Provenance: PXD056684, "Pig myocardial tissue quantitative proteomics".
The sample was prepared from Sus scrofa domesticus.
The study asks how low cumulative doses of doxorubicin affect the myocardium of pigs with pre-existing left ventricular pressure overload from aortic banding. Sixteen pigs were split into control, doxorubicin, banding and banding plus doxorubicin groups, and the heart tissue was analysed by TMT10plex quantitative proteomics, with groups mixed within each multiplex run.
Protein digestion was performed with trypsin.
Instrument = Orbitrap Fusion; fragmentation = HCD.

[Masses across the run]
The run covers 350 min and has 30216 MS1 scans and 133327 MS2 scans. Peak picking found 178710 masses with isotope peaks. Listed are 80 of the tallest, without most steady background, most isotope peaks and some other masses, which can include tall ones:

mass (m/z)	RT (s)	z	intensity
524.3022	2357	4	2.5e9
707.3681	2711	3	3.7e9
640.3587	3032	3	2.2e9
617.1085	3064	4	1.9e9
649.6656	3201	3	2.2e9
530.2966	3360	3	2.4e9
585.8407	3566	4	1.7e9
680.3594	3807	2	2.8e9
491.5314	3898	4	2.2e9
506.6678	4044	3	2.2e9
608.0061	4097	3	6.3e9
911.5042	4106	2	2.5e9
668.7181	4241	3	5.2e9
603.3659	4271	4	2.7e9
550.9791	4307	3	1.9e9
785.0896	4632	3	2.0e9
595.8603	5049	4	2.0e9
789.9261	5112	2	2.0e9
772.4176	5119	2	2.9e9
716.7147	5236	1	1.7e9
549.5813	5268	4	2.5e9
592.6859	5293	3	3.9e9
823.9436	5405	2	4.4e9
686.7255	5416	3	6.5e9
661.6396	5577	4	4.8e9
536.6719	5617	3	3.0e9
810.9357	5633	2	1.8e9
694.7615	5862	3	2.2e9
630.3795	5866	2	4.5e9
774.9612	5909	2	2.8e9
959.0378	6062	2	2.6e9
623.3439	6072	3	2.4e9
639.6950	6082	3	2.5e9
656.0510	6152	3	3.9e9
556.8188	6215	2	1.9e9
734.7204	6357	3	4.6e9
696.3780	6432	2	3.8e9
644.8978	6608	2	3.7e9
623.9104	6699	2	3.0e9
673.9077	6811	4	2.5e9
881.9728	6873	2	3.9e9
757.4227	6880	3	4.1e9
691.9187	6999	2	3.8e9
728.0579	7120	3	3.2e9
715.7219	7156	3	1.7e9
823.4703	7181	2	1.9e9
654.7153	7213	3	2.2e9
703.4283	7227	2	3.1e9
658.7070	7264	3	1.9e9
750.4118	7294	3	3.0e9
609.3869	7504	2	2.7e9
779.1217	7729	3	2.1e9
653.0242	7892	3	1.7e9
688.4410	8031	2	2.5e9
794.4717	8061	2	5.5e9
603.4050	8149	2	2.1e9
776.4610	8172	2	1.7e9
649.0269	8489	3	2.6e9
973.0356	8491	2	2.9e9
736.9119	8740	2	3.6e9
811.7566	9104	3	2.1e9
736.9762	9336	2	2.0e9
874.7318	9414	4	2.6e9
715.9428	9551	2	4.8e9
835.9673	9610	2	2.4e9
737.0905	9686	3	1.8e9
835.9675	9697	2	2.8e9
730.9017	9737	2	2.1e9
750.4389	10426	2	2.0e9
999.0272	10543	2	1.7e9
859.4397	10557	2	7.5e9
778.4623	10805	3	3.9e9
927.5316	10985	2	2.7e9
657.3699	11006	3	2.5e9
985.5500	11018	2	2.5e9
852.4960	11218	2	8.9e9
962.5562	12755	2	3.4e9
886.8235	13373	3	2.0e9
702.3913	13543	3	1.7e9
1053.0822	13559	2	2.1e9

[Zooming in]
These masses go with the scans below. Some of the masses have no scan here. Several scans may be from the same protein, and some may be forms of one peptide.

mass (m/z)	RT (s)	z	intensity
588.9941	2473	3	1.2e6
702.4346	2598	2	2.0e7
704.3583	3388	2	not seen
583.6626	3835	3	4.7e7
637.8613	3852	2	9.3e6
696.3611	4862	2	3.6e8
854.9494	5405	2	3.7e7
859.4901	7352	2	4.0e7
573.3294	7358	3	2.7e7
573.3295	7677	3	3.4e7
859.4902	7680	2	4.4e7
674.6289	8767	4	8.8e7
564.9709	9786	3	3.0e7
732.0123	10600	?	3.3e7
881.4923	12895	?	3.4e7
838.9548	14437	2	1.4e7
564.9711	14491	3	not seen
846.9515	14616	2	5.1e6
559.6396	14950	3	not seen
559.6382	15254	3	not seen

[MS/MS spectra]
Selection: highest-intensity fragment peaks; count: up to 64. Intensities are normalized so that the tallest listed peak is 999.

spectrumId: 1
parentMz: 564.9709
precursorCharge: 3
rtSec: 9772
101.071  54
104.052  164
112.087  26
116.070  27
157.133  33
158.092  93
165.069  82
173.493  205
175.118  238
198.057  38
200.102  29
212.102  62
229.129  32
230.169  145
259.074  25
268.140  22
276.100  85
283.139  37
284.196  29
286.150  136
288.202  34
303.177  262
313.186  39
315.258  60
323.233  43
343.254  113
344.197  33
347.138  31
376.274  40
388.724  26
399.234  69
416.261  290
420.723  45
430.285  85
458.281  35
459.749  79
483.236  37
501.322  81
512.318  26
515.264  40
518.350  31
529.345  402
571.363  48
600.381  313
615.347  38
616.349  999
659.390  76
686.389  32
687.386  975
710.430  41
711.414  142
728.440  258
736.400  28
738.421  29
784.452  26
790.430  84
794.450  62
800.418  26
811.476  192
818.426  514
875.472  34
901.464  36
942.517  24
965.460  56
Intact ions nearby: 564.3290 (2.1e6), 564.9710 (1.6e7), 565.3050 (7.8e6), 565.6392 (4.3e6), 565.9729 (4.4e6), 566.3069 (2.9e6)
Annotated peaks:
- 101.07: imm. Q
- 104.05: imm. M
- 112.09: imm. R-NH3
- 158.09: y1-NH3
- 175.12: y1
- 200.10: int. QA
- 229.13: y2-NH3
- 230.17: cleaved tag
- 276.10: int. M[+15.9949]Q
- 284.20: int. LLG
- 286.15: y3-NH3
- 303.18: y3
- 313.19: int. QAL
- 315.26: a1
- 343.25: b1
- 347.14: int. M[+15.9949]QA
- 399.23: y4-NH3
- 416.26: y4
- 430.29: b2
- 501.32: b3
- 512.32: y5-NH3
- 529.35: y5
- 600.38: y6
- 616.35: b4
- 659.39: a5
- 687.39: b5
- 711.41: y7-NH3
- 728.44: y7
- 790.43: a6
- 800.42: b6-H2O
- 811.48: y8-CH4SO
- 818.43: b6
- 875.47: y8
- 901.46: b7-CH4SO
- 942.52: y9-CH4SO
- 965.46: b7
Proposed sequence: [+229.1629]-ISADAMM[+15.9949]QALLGAR
How sure: 0.99
Protein: Troponin I, cardiac muscle (TNNI3, A0A8D1N9E9)

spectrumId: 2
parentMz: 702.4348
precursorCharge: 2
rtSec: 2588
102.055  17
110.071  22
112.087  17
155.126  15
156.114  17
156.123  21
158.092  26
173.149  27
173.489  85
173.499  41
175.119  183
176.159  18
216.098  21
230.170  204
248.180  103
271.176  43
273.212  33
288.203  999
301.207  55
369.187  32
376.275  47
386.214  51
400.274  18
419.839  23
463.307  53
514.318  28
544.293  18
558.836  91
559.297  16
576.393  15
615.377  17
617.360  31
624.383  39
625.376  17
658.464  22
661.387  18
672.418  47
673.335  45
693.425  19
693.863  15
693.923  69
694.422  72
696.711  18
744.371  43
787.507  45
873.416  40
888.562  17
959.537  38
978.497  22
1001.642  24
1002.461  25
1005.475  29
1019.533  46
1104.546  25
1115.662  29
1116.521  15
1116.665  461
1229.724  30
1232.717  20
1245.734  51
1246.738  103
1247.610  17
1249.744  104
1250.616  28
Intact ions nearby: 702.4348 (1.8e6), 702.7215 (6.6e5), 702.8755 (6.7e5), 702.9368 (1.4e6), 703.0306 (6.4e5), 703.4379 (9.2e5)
Annotated peaks:
- 102.06: imm. E
- 112.09: imm. R-NH3
- 158.09: y1-NH3
- 175.12: y1
- 230.17: cleaved tag
- 271.18: y2-NH3
- 273.21: a1
- 288.20: y2
- 301.21: b1
- 558.84: b6^2
- 615.38: b7^2
- 617.36: y5
- 658.46: b2
- 693.43: precursor-H2O^2
- 693.92: precursor-NH3^2
- 694.42: precursor-NH3^2 M+1
- 787.51: b3
- 888.56: b4
- 1001.64: b5
- 1116.67: b6
Proposed sequence: [+229.1629]-AK[+229.1629]ETLDLR
How sure: 0.99
Protein: Troponin I, cardiac muscle (TNNI3, A0A8D1N9E9)

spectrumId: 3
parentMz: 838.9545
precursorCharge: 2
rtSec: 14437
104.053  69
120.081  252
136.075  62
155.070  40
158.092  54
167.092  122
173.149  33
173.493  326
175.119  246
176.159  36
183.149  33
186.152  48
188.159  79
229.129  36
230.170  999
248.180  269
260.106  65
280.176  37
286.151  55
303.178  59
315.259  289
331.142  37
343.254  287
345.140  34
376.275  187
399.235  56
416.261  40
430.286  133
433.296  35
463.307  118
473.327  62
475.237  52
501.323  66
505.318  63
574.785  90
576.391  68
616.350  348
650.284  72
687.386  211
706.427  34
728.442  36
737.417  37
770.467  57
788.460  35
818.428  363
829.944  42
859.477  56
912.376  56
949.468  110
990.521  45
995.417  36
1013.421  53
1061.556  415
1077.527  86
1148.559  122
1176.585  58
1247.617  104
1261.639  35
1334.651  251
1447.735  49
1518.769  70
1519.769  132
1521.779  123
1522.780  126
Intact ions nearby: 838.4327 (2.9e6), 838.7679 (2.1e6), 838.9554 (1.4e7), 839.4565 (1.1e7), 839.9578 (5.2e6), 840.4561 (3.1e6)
Against scan 1, this peptide measures about 16.00 Da lighter. The peaks in common include scan 1's b3, b4, b5, b6, y1, y3, y4 and y7. Moved by the same mass: scan 1's b7 to 949.47, y8 to 859.48.
Annotated peaks:
- 104.05: imm. M
- 158.09: y1-NH3
- 175.12: y1
- 229.13: y2-NH3
- 230.17: cleaved tag
- 260.11: int. MQ
- 286.15: y3-NH3
- 303.18: y3
- 315.26: a1
- 331.14: int. MQA
- 343.25: b1
- 345.14: int. SADA
- 399.24: y4-NH3
- 416.26: y4
- 430.29: b2
- 473.33: a3
- 501.32: b3
- 616.35: b4
- 687.39: b5
- 728.44: y7
- 818.43: b6
- 829.94: precursor-H2O^2
- 859.48: y8
- 949.47: b7
- 990.52: y9
- 1061.56: y10
- 1077.53: b8
- 1148.56: b9
- 1176.59: y11
- 1247.62: y12
- 1261.64: b10
- 1334.65: y13
Proposed sequence: [+229.1629]-ISADAMMQALLGAR
How sure: 0.99
Protein: Troponin I, cardiac muscle (TNNI3, A0A8D1N9E9)

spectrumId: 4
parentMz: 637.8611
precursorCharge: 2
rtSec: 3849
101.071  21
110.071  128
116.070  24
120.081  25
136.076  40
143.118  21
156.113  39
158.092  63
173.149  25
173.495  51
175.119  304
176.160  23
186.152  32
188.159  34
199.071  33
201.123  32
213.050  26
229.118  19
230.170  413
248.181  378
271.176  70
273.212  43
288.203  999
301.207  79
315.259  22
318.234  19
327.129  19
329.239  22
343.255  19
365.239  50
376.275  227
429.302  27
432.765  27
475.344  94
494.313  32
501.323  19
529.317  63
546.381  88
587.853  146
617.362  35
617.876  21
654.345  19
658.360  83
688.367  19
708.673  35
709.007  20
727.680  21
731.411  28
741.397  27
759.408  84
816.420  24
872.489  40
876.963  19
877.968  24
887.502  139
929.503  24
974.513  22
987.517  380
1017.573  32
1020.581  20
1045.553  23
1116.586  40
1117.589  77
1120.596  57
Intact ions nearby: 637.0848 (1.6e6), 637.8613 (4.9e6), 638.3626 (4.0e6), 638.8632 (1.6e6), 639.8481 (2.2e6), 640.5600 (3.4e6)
Against scan 2, the neutral mass is about 129.15 Da lighter. The peaks in common include that scan's b1, y1, y2 and y5. Moved by the same mass: that scan's b2 to 529.32, b3 to 658.36, b4 to 759.41, b5 to 872.49, b6 to 987.52.
Annotated peaks:
- 158.09: y1-NH3
- 175.12: y1
- 201.12: int. LD-CO
- 229.12: int. LD
- 230.17: cleaved tag
- 271.18: y2-NH3
- 273.21: a1
- 288.20: y2
- 301.21: b1
- 501.32: a2
- 529.32: b2
- 617.36: y5
- 658.36: b3
- 731.41: a4
- 741.40: b4-H2O
- 759.41: b4
- 872.49: b5
- 974.51: y7
- 987.52: b6
Proposed sequence: [+229.1629]-AK[+100.0160]ETLDLR
How sure: 0.90
Protein: Troponin I, cardiac muscle (TNNI3, A0A8D1N9E9)

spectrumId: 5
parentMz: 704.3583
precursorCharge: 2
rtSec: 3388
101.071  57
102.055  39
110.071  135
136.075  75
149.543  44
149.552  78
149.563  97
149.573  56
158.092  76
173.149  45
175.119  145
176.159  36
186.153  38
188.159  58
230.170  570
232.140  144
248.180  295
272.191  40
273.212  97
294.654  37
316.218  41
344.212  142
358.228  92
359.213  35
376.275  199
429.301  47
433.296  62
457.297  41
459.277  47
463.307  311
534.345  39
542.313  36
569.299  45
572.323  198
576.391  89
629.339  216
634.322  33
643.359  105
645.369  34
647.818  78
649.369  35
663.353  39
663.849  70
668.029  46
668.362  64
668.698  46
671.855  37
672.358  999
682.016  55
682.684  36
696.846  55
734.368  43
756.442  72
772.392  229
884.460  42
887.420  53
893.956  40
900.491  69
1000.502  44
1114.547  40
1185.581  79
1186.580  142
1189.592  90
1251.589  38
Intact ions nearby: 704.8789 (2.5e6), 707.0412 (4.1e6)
Annotated peaks:
- 102.06: imm. E
- 158.09: y1-NH3
- 175.12: y1
- 230.17: cleaved tag
- 232.14: y2
- 316.22: a1
- 344.21: b1
- 429.30: a2
- 457.30: b2
- 572.32: b3
- 643.36: b4
- 672.36: precursor-CH4SO^2
- 756.44: b5
- 772.39: y8-CH4SO
- 887.42: y9-CH4SO
- 900.49: b7
- 1000.50: y10-CH4SO
Proposed sequence: [+229.1629]-NIDALSGM[+15.9949]EGR
How sure: 0.99
Protein: Troponin I, cardiac muscle (TNNI3, A0A8D1N9E9)

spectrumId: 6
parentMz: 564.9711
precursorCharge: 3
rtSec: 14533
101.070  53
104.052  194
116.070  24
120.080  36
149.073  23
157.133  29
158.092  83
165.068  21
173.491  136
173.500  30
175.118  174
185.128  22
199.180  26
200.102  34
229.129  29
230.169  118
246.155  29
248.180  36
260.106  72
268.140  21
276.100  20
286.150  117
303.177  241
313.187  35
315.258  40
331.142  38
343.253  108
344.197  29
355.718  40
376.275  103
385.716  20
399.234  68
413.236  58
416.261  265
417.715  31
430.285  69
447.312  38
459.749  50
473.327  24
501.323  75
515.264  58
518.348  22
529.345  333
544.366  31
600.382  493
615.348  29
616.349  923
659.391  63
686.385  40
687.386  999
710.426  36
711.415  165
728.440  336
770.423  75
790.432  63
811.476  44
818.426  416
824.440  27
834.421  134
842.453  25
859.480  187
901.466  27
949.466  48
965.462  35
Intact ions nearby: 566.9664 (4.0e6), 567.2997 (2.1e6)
Same precursor as scan 1, but 79 min later. A modification may sit on another residue here, which would move the fragments between the two sites. The peaks in common include that scan's b5, b7, y1, y3, y4, y5, y6 and y7.
Annotated peaks:
- 101.07: imm. Q
- 104.05: imm. M
- 157.13: int. AL-CO
- 158.09: y1-NH3
- 175.12: y1
- 185.13: int. AL
- 200.10: int. QA
- 229.13: y2-NH3
- 230.17: cleaved tag
- 246.16: y2
- 260.11: int. MQ
- 286.15: y3-NH3
- 303.18: y3
- 313.19: int. QAL
- 315.26: a1
- 331.14: int. MQA
- 343.25: b1
- 399.23: y4-NH3
- 416.26: y4
- 430.29: b2
- 473.33: a3
- 501.32: b3
- 529.35: y5
- 600.38: y6
- 616.35: b4
- 659.39: a5
- 687.39: b5
- 711.42: y7-NH3
- 728.44: y7
- 770.42: b6-CH4SO
- 834.42: b6
- 842.45: y8-NH3
- 859.48: y8
- 901.47: b7-CH4SO
- 965.46: b7
Proposed sequence: [+229.1629]-ISADAM[+15.9949]MQALLGAR
How sure: 0.99
Protein: Troponin I, cardiac muscle (TNNI3, A0A8D1N9E9)

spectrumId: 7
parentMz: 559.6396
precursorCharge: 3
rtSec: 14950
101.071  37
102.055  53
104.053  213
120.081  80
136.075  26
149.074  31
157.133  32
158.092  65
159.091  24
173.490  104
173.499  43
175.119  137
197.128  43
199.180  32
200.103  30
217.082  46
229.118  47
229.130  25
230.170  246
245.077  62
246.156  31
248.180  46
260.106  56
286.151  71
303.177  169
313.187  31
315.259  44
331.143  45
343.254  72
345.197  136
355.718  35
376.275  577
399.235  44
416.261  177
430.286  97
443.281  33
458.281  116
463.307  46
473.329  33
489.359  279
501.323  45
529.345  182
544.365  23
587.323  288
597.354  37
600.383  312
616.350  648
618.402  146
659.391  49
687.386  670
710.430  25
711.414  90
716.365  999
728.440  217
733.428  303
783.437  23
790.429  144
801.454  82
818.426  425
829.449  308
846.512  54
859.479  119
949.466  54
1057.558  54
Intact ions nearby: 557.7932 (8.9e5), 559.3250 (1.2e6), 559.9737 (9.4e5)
Same neutral mass as scan 3, in a different charge state, but 9 min later. Recurring here: scan 3's b5, b6, b7, y1, y3, y4, y7 and y8.
Annotated peaks:
- 101.07: imm. Q
- 104.05: imm. M
- 158.09: y1-NH3
- 175.12: y1
- 200.10: int. QA
- 229.13: y2-NH3
- 230.17: cleaved tag
- 246.16: y2
- 260.11: int. MQ
- 286.15: y3-NH3
- 303.18: y3
- 313.19: int. QAL
- 315.26: a1
- 331.14: int. MQA
- 343.25: b1
- 399.24: y4-NH3
- 416.26: y4
- 430.29: b2
- 473.33: a3
- 501.32: b3
- 529.35: y5
- 600.38: y6
- 616.35: b4
- 659.39: a5
- 687.39: b5
- 711.41: y7-NH3
- 728.44: y7
- 790.43: a6
- 818.43: b6
- 859.48: y8
- 949.47: b7
Proposed sequence: [+229.1629]-ISADAMMQALLGAR
How sure: 0.99
Protein: Troponin I, cardiac muscle (TNNI3, A0A8D1N9E9)
Probable co-eluting peptide: [+229.1629]-DIEEIIDELK[+229.1629], 3+, precursor 558.99. Ions: y1 376.28, b2 458.28, y2 489.36, b3 587.32, y3 618.40, b4 716.37, y4 733.43, b5 829.45, y5 846.51, b7 1057.56

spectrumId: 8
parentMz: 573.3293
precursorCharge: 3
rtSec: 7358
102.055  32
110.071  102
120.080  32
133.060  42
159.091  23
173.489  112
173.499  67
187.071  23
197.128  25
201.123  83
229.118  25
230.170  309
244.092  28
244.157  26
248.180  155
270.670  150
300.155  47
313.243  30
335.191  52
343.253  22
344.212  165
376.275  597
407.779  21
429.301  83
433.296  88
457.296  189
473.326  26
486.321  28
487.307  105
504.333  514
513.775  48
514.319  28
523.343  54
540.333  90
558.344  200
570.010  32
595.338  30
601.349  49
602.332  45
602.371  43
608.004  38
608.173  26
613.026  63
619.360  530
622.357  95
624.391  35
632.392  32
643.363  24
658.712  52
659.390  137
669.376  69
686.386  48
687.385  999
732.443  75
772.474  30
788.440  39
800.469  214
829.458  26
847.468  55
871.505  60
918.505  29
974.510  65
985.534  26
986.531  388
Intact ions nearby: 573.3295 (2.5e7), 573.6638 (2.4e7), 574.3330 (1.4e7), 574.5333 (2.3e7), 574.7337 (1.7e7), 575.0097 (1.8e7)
Annotated peaks:
- 102.06: imm. E
- 187.07: int. AD
- 201.12: int. DL-CO
- 229.12: int. DL
- 230.17: cleaved tag
- 244.09: int. N[+0.9840]Q
- 244.16: y2-NH3^2
- 300.16: int. IAD
- 344.21: b1
- 376.28: y1
- 429.30: a2
- 457.30: b2
- 486.32: y2-H2O
- 487.31: y2-NH3
- 504.33: y2
- 540.33: b3-H2O
- 558.34: b3
- 601.35: y3-H2O
- 602.33: y3-NH3
- 619.36: y3
- 659.39: a4
- 669.38: b4-H2O
- 687.39: b4
- 732.44: y4
- 772.47: a5
- 800.47: b5
- 829.46: y5-H2O
- 847.47: y5
- 871.51: b6
- 918.51: y6
- 986.53: b7
Proposed sequence: [+229.1629]-NITEIADLN[+0.9840]QK[+229.1629]
How sure: 0.99
Protein: Troponin I, cardiac muscle (TNNI3, A0A8D1N9E9)

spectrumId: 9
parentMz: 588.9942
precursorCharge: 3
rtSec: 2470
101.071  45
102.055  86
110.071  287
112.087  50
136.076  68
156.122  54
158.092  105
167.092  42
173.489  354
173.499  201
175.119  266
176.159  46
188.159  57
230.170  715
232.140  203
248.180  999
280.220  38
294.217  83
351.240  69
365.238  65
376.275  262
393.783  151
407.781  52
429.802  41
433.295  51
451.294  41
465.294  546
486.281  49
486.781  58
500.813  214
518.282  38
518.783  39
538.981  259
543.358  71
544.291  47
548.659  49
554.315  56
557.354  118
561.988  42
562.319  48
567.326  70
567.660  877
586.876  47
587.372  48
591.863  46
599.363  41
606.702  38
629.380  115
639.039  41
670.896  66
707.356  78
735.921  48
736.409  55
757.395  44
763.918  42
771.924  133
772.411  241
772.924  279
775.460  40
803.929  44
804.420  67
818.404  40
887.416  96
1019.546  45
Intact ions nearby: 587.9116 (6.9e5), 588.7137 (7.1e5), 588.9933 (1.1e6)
Annotated peaks:
- 102.06: imm. E
- 112.09: imm. R-NH3
- 158.09: y1-NH3
- 175.12: y1
- 230.17: cleaved tag
- 232.14: y2
- 294.22: b1^2
- 351.24: b2^2
- 407.78: b3^2
- 465.29: b4^2
- 500.81: b5^2
- 557.35: b6^2
- 567.66: precursor-CH4SO^3
- 591.86: b7-H2O^2
- 629.38: b8^2
- 887.42: y9-CH4SO
Proposed sequence: [+229.1629]-K[+229.1629]NIDALSGM[+15.9949]EGR
How sure: 0.99
Protein: Troponin I, cardiac muscle (TNNI3, A0A8D1N9E9)

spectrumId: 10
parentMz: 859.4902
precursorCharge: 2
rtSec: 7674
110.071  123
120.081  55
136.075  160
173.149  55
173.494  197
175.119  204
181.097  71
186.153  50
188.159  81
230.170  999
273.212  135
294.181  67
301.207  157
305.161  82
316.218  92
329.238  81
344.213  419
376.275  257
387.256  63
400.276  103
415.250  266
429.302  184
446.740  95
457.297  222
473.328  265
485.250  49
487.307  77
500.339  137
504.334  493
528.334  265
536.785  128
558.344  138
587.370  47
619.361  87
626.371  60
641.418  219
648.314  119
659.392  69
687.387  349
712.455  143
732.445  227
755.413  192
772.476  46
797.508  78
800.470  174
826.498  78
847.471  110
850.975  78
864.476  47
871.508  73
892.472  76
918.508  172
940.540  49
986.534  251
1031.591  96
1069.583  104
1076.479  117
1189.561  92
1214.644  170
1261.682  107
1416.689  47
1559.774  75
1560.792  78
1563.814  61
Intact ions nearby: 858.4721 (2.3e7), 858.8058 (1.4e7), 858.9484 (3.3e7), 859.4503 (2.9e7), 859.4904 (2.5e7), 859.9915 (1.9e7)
The same neutral mass as scan 8, at another charge, but 5 min later. The peaks in common include scan 8's b6, b7, y1, y2, y3, y4, y5 and y6.
Annotated peaks:
- 230.17: cleaved tag
- 316.22: a1
- 344.21: b1
- 376.28: y1
- 429.30: a2
- 457.30: b2
- 487.31: y2-NH3
- 504.33: y2
- 558.34: b3
- 619.36: y3
- 659.39: a4
- 687.39: b4
- 732.45: y4
- 772.48: a5
- 800.47: b5
- 847.47: y5
- 850.98: precursor-NH3^2
- 871.51: b6
- 918.51: y6
- 986.53: b7
- 1031.59: y7
- 1214.64: b9
- 1261.68: y9
Proposed sequence: [+229.1629]-NITEIADLN[+0.9840]QK[+229.1629]
How sure: 0.99
Protein: Troponin I, cardiac muscle (TNNI3, A0A8D1N9E9)

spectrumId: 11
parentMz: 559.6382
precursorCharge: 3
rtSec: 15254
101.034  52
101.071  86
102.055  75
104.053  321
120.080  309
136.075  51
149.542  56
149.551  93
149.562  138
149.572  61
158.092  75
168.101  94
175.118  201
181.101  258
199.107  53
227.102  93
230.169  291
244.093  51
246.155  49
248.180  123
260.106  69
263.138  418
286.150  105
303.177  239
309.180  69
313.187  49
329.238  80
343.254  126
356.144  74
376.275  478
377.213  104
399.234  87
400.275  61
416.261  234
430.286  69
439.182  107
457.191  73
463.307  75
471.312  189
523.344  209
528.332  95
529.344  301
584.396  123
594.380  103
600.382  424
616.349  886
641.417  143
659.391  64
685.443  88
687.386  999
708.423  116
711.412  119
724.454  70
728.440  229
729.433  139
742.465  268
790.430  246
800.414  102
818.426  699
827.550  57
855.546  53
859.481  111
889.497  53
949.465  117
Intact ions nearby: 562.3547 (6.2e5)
Same neutral mass as scan 3, at another charge, but 14 min later. Recurring here: that scan's b5, b6, b7, y1, y3, y4, y7 and y8.
Annotated peaks:
- 101.07: imm. Q
- 104.05: imm. M
- 158.09: y1-NH3
- 175.12: y1
- 230.17: cleaved tag
- 246.16: y2
- 260.11: int. MQ
- 286.15: y3-NH3
- 303.18: y3
- 313.19: int. QAL
- 343.25: b1
- 399.23: y4-NH3
- 416.26: y4
- 430.29: b2
- 529.34: y5
- 600.38: y6
- 616.35: b4
- 659.39: a5
- 687.39: b5
- 711.41: y7-NH3
- 728.44: y7
- 790.43: a6
- 800.41: b6-H2O
- 818.43: b6
- 859.48: y8
- 949.47: b7
Proposed sequence: [+229.1629]-ISADAMMQALLGAR
How sure: 0.99
Protein: Troponin I, cardiac muscle (TNNI3, A0A8D1N9E9)

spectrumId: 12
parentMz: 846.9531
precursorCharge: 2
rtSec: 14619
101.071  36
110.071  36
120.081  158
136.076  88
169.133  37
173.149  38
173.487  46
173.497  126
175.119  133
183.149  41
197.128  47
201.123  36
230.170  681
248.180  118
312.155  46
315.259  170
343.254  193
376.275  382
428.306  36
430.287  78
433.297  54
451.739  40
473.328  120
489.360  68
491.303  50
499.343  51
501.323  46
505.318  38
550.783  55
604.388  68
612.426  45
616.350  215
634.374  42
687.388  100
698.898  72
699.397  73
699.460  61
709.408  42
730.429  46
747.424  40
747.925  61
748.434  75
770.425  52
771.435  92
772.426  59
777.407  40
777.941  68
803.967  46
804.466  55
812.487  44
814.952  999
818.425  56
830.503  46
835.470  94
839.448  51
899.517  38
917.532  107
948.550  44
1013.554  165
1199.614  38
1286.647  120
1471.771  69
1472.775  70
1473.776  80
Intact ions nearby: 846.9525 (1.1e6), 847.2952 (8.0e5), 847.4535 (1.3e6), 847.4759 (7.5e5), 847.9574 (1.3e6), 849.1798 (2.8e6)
Same neutral mass as scan 6, in a different charge state. A modification may sit on another residue here, which would move the fragments between the two sites. The peaks in common include that scan's b1, b2, b3, b4, b5 and y1.
Annotated peaks:
- 101.07: imm. Q
- 175.12: y1
- 230.17: cleaved tag
- 315.26: a1
- 343.25: b1
- 430.29: b2
- 473.33: a3
- 501.32: b3
- 616.35: b4
- 687.39: b5
- 814.95: precursor-CH4SO^2
- 818.43: b6
- 1013.55: y10-CH4SO
- 1199.61: y12-CH4SO
- 1286.65: y13-CH4SO
Proposed sequence: [+229.1629]-ISADAMM[+15.9949]QALLGAR
How sure: 0.95
Protein: Troponin I, cardiac muscle (TNNI3, A0A8D1N9E9)

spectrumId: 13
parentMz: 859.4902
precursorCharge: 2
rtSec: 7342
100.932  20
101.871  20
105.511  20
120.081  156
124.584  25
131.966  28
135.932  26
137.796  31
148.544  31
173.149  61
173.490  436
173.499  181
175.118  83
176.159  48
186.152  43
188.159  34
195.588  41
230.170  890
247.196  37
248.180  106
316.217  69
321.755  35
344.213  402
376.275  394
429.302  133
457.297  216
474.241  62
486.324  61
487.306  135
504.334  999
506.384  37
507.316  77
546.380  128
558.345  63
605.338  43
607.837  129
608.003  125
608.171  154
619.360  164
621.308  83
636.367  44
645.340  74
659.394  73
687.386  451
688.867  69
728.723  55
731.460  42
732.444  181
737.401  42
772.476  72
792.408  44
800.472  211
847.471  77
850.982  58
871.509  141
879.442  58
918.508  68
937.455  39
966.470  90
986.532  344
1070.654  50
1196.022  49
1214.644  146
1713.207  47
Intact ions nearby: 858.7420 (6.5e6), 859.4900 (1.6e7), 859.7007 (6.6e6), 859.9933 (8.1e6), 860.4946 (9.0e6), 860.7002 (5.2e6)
The same precursor as scan 10, but 6 min earlier. Shared peaks include that scan's b7, b9, y1, y2, y3, y4, y5 and y6.
Annotated peaks:
- 230.17: cleaved tag
- 316.22: a1
- 344.21: b1
- 376.28: y1
- 429.30: a2
- 457.30: b2
- 486.32: y2-H2O
- 487.31: y2-NH3
- 504.33: y2
- 558.35: b3
- 619.36: y3
- 659.39: a4
- 687.39: b4
- 732.44: y4
- 772.48: a5
- 800.47: b5
- 847.47: y5
- 850.98: precursor-NH3^2
- 871.51: b6
- 918.51: y6
- 986.53: b7
- 1214.64: b9
Proposed sequence: [+229.1629]-NITEIADLN[+0.9840]QK[+229.1629]
How sure: 0.99
Protein: Troponin I, cardiac muscle (TNNI3, A0A8D1N9E9)

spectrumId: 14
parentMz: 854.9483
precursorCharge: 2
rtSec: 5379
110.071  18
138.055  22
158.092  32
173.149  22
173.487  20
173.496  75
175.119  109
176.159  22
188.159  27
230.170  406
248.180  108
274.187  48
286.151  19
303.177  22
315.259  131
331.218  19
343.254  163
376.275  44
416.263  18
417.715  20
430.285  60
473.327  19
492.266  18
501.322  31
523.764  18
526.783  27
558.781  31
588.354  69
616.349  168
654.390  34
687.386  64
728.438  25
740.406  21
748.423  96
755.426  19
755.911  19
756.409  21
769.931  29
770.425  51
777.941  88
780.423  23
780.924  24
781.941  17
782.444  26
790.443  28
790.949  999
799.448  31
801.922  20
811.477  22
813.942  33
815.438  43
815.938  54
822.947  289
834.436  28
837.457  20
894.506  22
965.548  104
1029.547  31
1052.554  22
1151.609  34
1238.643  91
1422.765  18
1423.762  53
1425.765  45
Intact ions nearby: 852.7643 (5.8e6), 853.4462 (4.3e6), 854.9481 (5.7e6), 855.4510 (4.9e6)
Compared with scan 12, this peptide measures about 15.99 Da heavier. The peaks in common include scan 12's b1, b2, b3, b4, b5 and y1.
Annotated peaks:
- 158.09: y1-NH3
- 175.12: y1
- 230.17: cleaved tag
- 286.15: y3-NH3
- 303.18: y3
- 315.26: a1
- 343.25: b1
- 416.26: y4
- 430.29: b2
- 473.33: a3
- 501.32: b3
- 588.35: a4
- 616.35: b4
- 687.39: b5
- 728.44: y7
- 770.43: b6-CH4SO
- 811.48: y8-CH4SO
- 822.95: precursor-CH4SO^2
- 1029.55: y10-CH4SO
Proposed sequence: [+229.1629]-ISADAM[+15.9949]M[+15.9949]QALLGAR
How sure: 0.99
Protein: Troponin I, cardiac muscle (TNNI3, A0A8D1N9E9)

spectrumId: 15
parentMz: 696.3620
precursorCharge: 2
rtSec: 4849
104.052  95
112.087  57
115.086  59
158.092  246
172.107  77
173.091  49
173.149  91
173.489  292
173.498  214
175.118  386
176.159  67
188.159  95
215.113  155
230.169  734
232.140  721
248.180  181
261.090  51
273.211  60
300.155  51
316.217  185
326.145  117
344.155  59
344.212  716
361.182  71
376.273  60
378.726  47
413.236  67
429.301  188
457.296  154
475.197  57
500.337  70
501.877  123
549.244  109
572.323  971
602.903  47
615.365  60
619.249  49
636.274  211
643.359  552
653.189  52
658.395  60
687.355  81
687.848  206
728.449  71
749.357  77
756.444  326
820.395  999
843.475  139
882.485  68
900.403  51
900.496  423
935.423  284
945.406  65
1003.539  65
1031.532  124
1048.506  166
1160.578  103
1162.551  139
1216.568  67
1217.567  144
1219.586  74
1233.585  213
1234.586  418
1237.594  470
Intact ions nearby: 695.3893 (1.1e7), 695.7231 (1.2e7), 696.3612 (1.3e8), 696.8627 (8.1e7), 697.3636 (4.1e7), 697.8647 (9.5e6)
Compared with scan 5, the neutral mass is about 15.99 Da lighter. Recurring here: that scan's b1, b2, b3, b4, b5, b7, y1 and y2.
Annotated peaks:
- 104.05: imm. M
- 112.09: imm. R-NH3
- 158.09: y1-NH3
- 175.12: y1
- 215.11: y2-NH3
- 230.17: cleaved tag
- 232.14: y2
- 261.09: int. ME
- 300.16: int. IDA
- 316.22: a1
- 344.16: y3-NH3
- 344.21: b1
- 361.18: y3
- 413.24: int. IDAL
- 429.30: a2
- 457.30: b2
- 475.20: y4-NH3
- 549.24: y5
- 572.32: b3
- 615.37: a4
- 619.25: y6-NH3
- 636.27: y6
- 643.36: b4
- 687.36: precursor-H2O^2
- 687.85: precursor-NH3^2
- 728.45: a5
- 749.36: y7
- 756.44: b5
- 820.40: y8
- 843.48: b6
- 882.49: b7-H2O
- 900.50: b7
- 935.42: y9
- 1003.54: a8
- 1031.53: b8
- 1048.51: y10
- 1160.58: b9
Proposed sequence: [+229.1629]-NIDALSGMEGR
How sure: 0.99
Protein: Troponin I, cardiac muscle (TNNI3, A0A8D1N9E9)

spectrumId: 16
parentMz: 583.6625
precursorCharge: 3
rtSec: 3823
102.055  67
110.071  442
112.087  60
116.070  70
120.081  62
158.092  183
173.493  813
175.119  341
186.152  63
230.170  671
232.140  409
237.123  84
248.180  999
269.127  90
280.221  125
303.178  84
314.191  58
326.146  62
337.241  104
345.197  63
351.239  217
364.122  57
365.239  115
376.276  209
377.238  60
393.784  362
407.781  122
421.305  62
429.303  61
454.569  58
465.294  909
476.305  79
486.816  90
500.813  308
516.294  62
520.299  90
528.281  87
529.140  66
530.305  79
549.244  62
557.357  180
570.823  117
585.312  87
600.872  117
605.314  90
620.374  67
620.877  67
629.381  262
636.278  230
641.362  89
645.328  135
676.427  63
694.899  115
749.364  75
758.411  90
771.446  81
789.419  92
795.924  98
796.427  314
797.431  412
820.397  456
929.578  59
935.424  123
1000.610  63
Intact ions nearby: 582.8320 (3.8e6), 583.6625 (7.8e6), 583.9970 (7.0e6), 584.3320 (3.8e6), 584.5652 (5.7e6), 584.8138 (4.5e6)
Against scan 9, this peptide measures about 16.00 Da lighter. The peaks in common include that scan's b2^2, b3^2, b4^2, b5^2, b6^2, b8^2, y1 and y2.
Annotated peaks:
- 102.06: imm. E
- 112.09: imm. R-NH3
- 158.09: y1-NH3
- 175.12: y1
- 230.17: cleaved tag
- 232.14: y2
- 351.24: b2^2
- 407.78: b3^2
- 465.29: b4^2
- 500.81: b5^2
- 549.24: y5
- 557.36: b6^2
- 600.87: b7^2
- 620.37: b8-H2O^2
- 620.88: b8-H2O^2 M+1
- 629.38: b8^2
- 636.28: y6
- 694.90: b9^2
- 749.36: y7
- 820.40: y8
- 929.58: b4
- 935.42: y9
- 1000.61: b5
Proposed sequence: [+229.1629]-K[+229.1629]NIDALSGMEGR
How sure: 0.99
Protein: Troponin I, cardiac muscle (TNNI3, A0A8D1N9E9)

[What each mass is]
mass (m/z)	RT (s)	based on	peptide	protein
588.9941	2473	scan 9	[+229.1629]-K[+229.1629]NIDALSGM[+15.9949]EGR	TNNI3
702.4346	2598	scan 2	[+229.1629]-AK[+229.1629]ETLDLR	TNNI3
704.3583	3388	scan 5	[+229.1629]-NIDALSGM[+15.9949]EGR	TNNI3
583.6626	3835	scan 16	[+229.1629]-K[+229.1629]NIDALSGMEGR	TNNI3
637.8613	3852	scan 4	[+229.1629]-AK[+100.0160]ETLDLR	TNNI3
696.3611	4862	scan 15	[+229.1629]-NIDALSGMEGR	TNNI3
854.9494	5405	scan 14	[+229.1629]-ISADAM[+15.9949]M[+15.9949]QALLGAR	TNNI3
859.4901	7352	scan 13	[+229.1629]-NITEIADLN[+0.9840]QK[+229.1629]	TNNI3
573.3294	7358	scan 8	[+229.1629]-NITEIADLN[+0.9840]QK[+229.1629]	TNNI3
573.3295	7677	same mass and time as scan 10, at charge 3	[+229.1629]-NITEIADLN[+0.9840]QK[+229.1629]	TNNI3
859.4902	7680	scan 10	[+229.1629]-NITEIADLN[+0.9840]QK[+229.1629]	TNNI3
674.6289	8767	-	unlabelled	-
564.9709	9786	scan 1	[+229.1629]-ISADAMM[+15.9949]QALLGAR	TNNI3
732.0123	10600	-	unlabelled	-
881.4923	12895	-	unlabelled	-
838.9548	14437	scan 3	[+229.1629]-ISADAMMQALLGAR	TNNI3
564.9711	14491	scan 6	[+229.1629]-ISADAM[+15.9949]MQALLGAR	TNNI3
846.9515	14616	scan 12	[+229.1629]-ISADAMM[+15.9949]QALLGAR	TNNI3
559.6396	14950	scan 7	[+229.1629]-ISADAMMQALLGAR	TNNI3
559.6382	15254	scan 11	[+229.1629]-ISADAMMQALLGAR	TNNI3

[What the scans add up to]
- Scans 1, 2, 3, 4, 5, 6, 7, 8, 9, 10, 11, 12, 13, 14, 15 and 16: 5 peptides of Troponin I, cardiac muscle (TNNI3, A0A8D1N9E9). These scans cover residues 184-194, 212-233 and 256-267 of its 273 residues.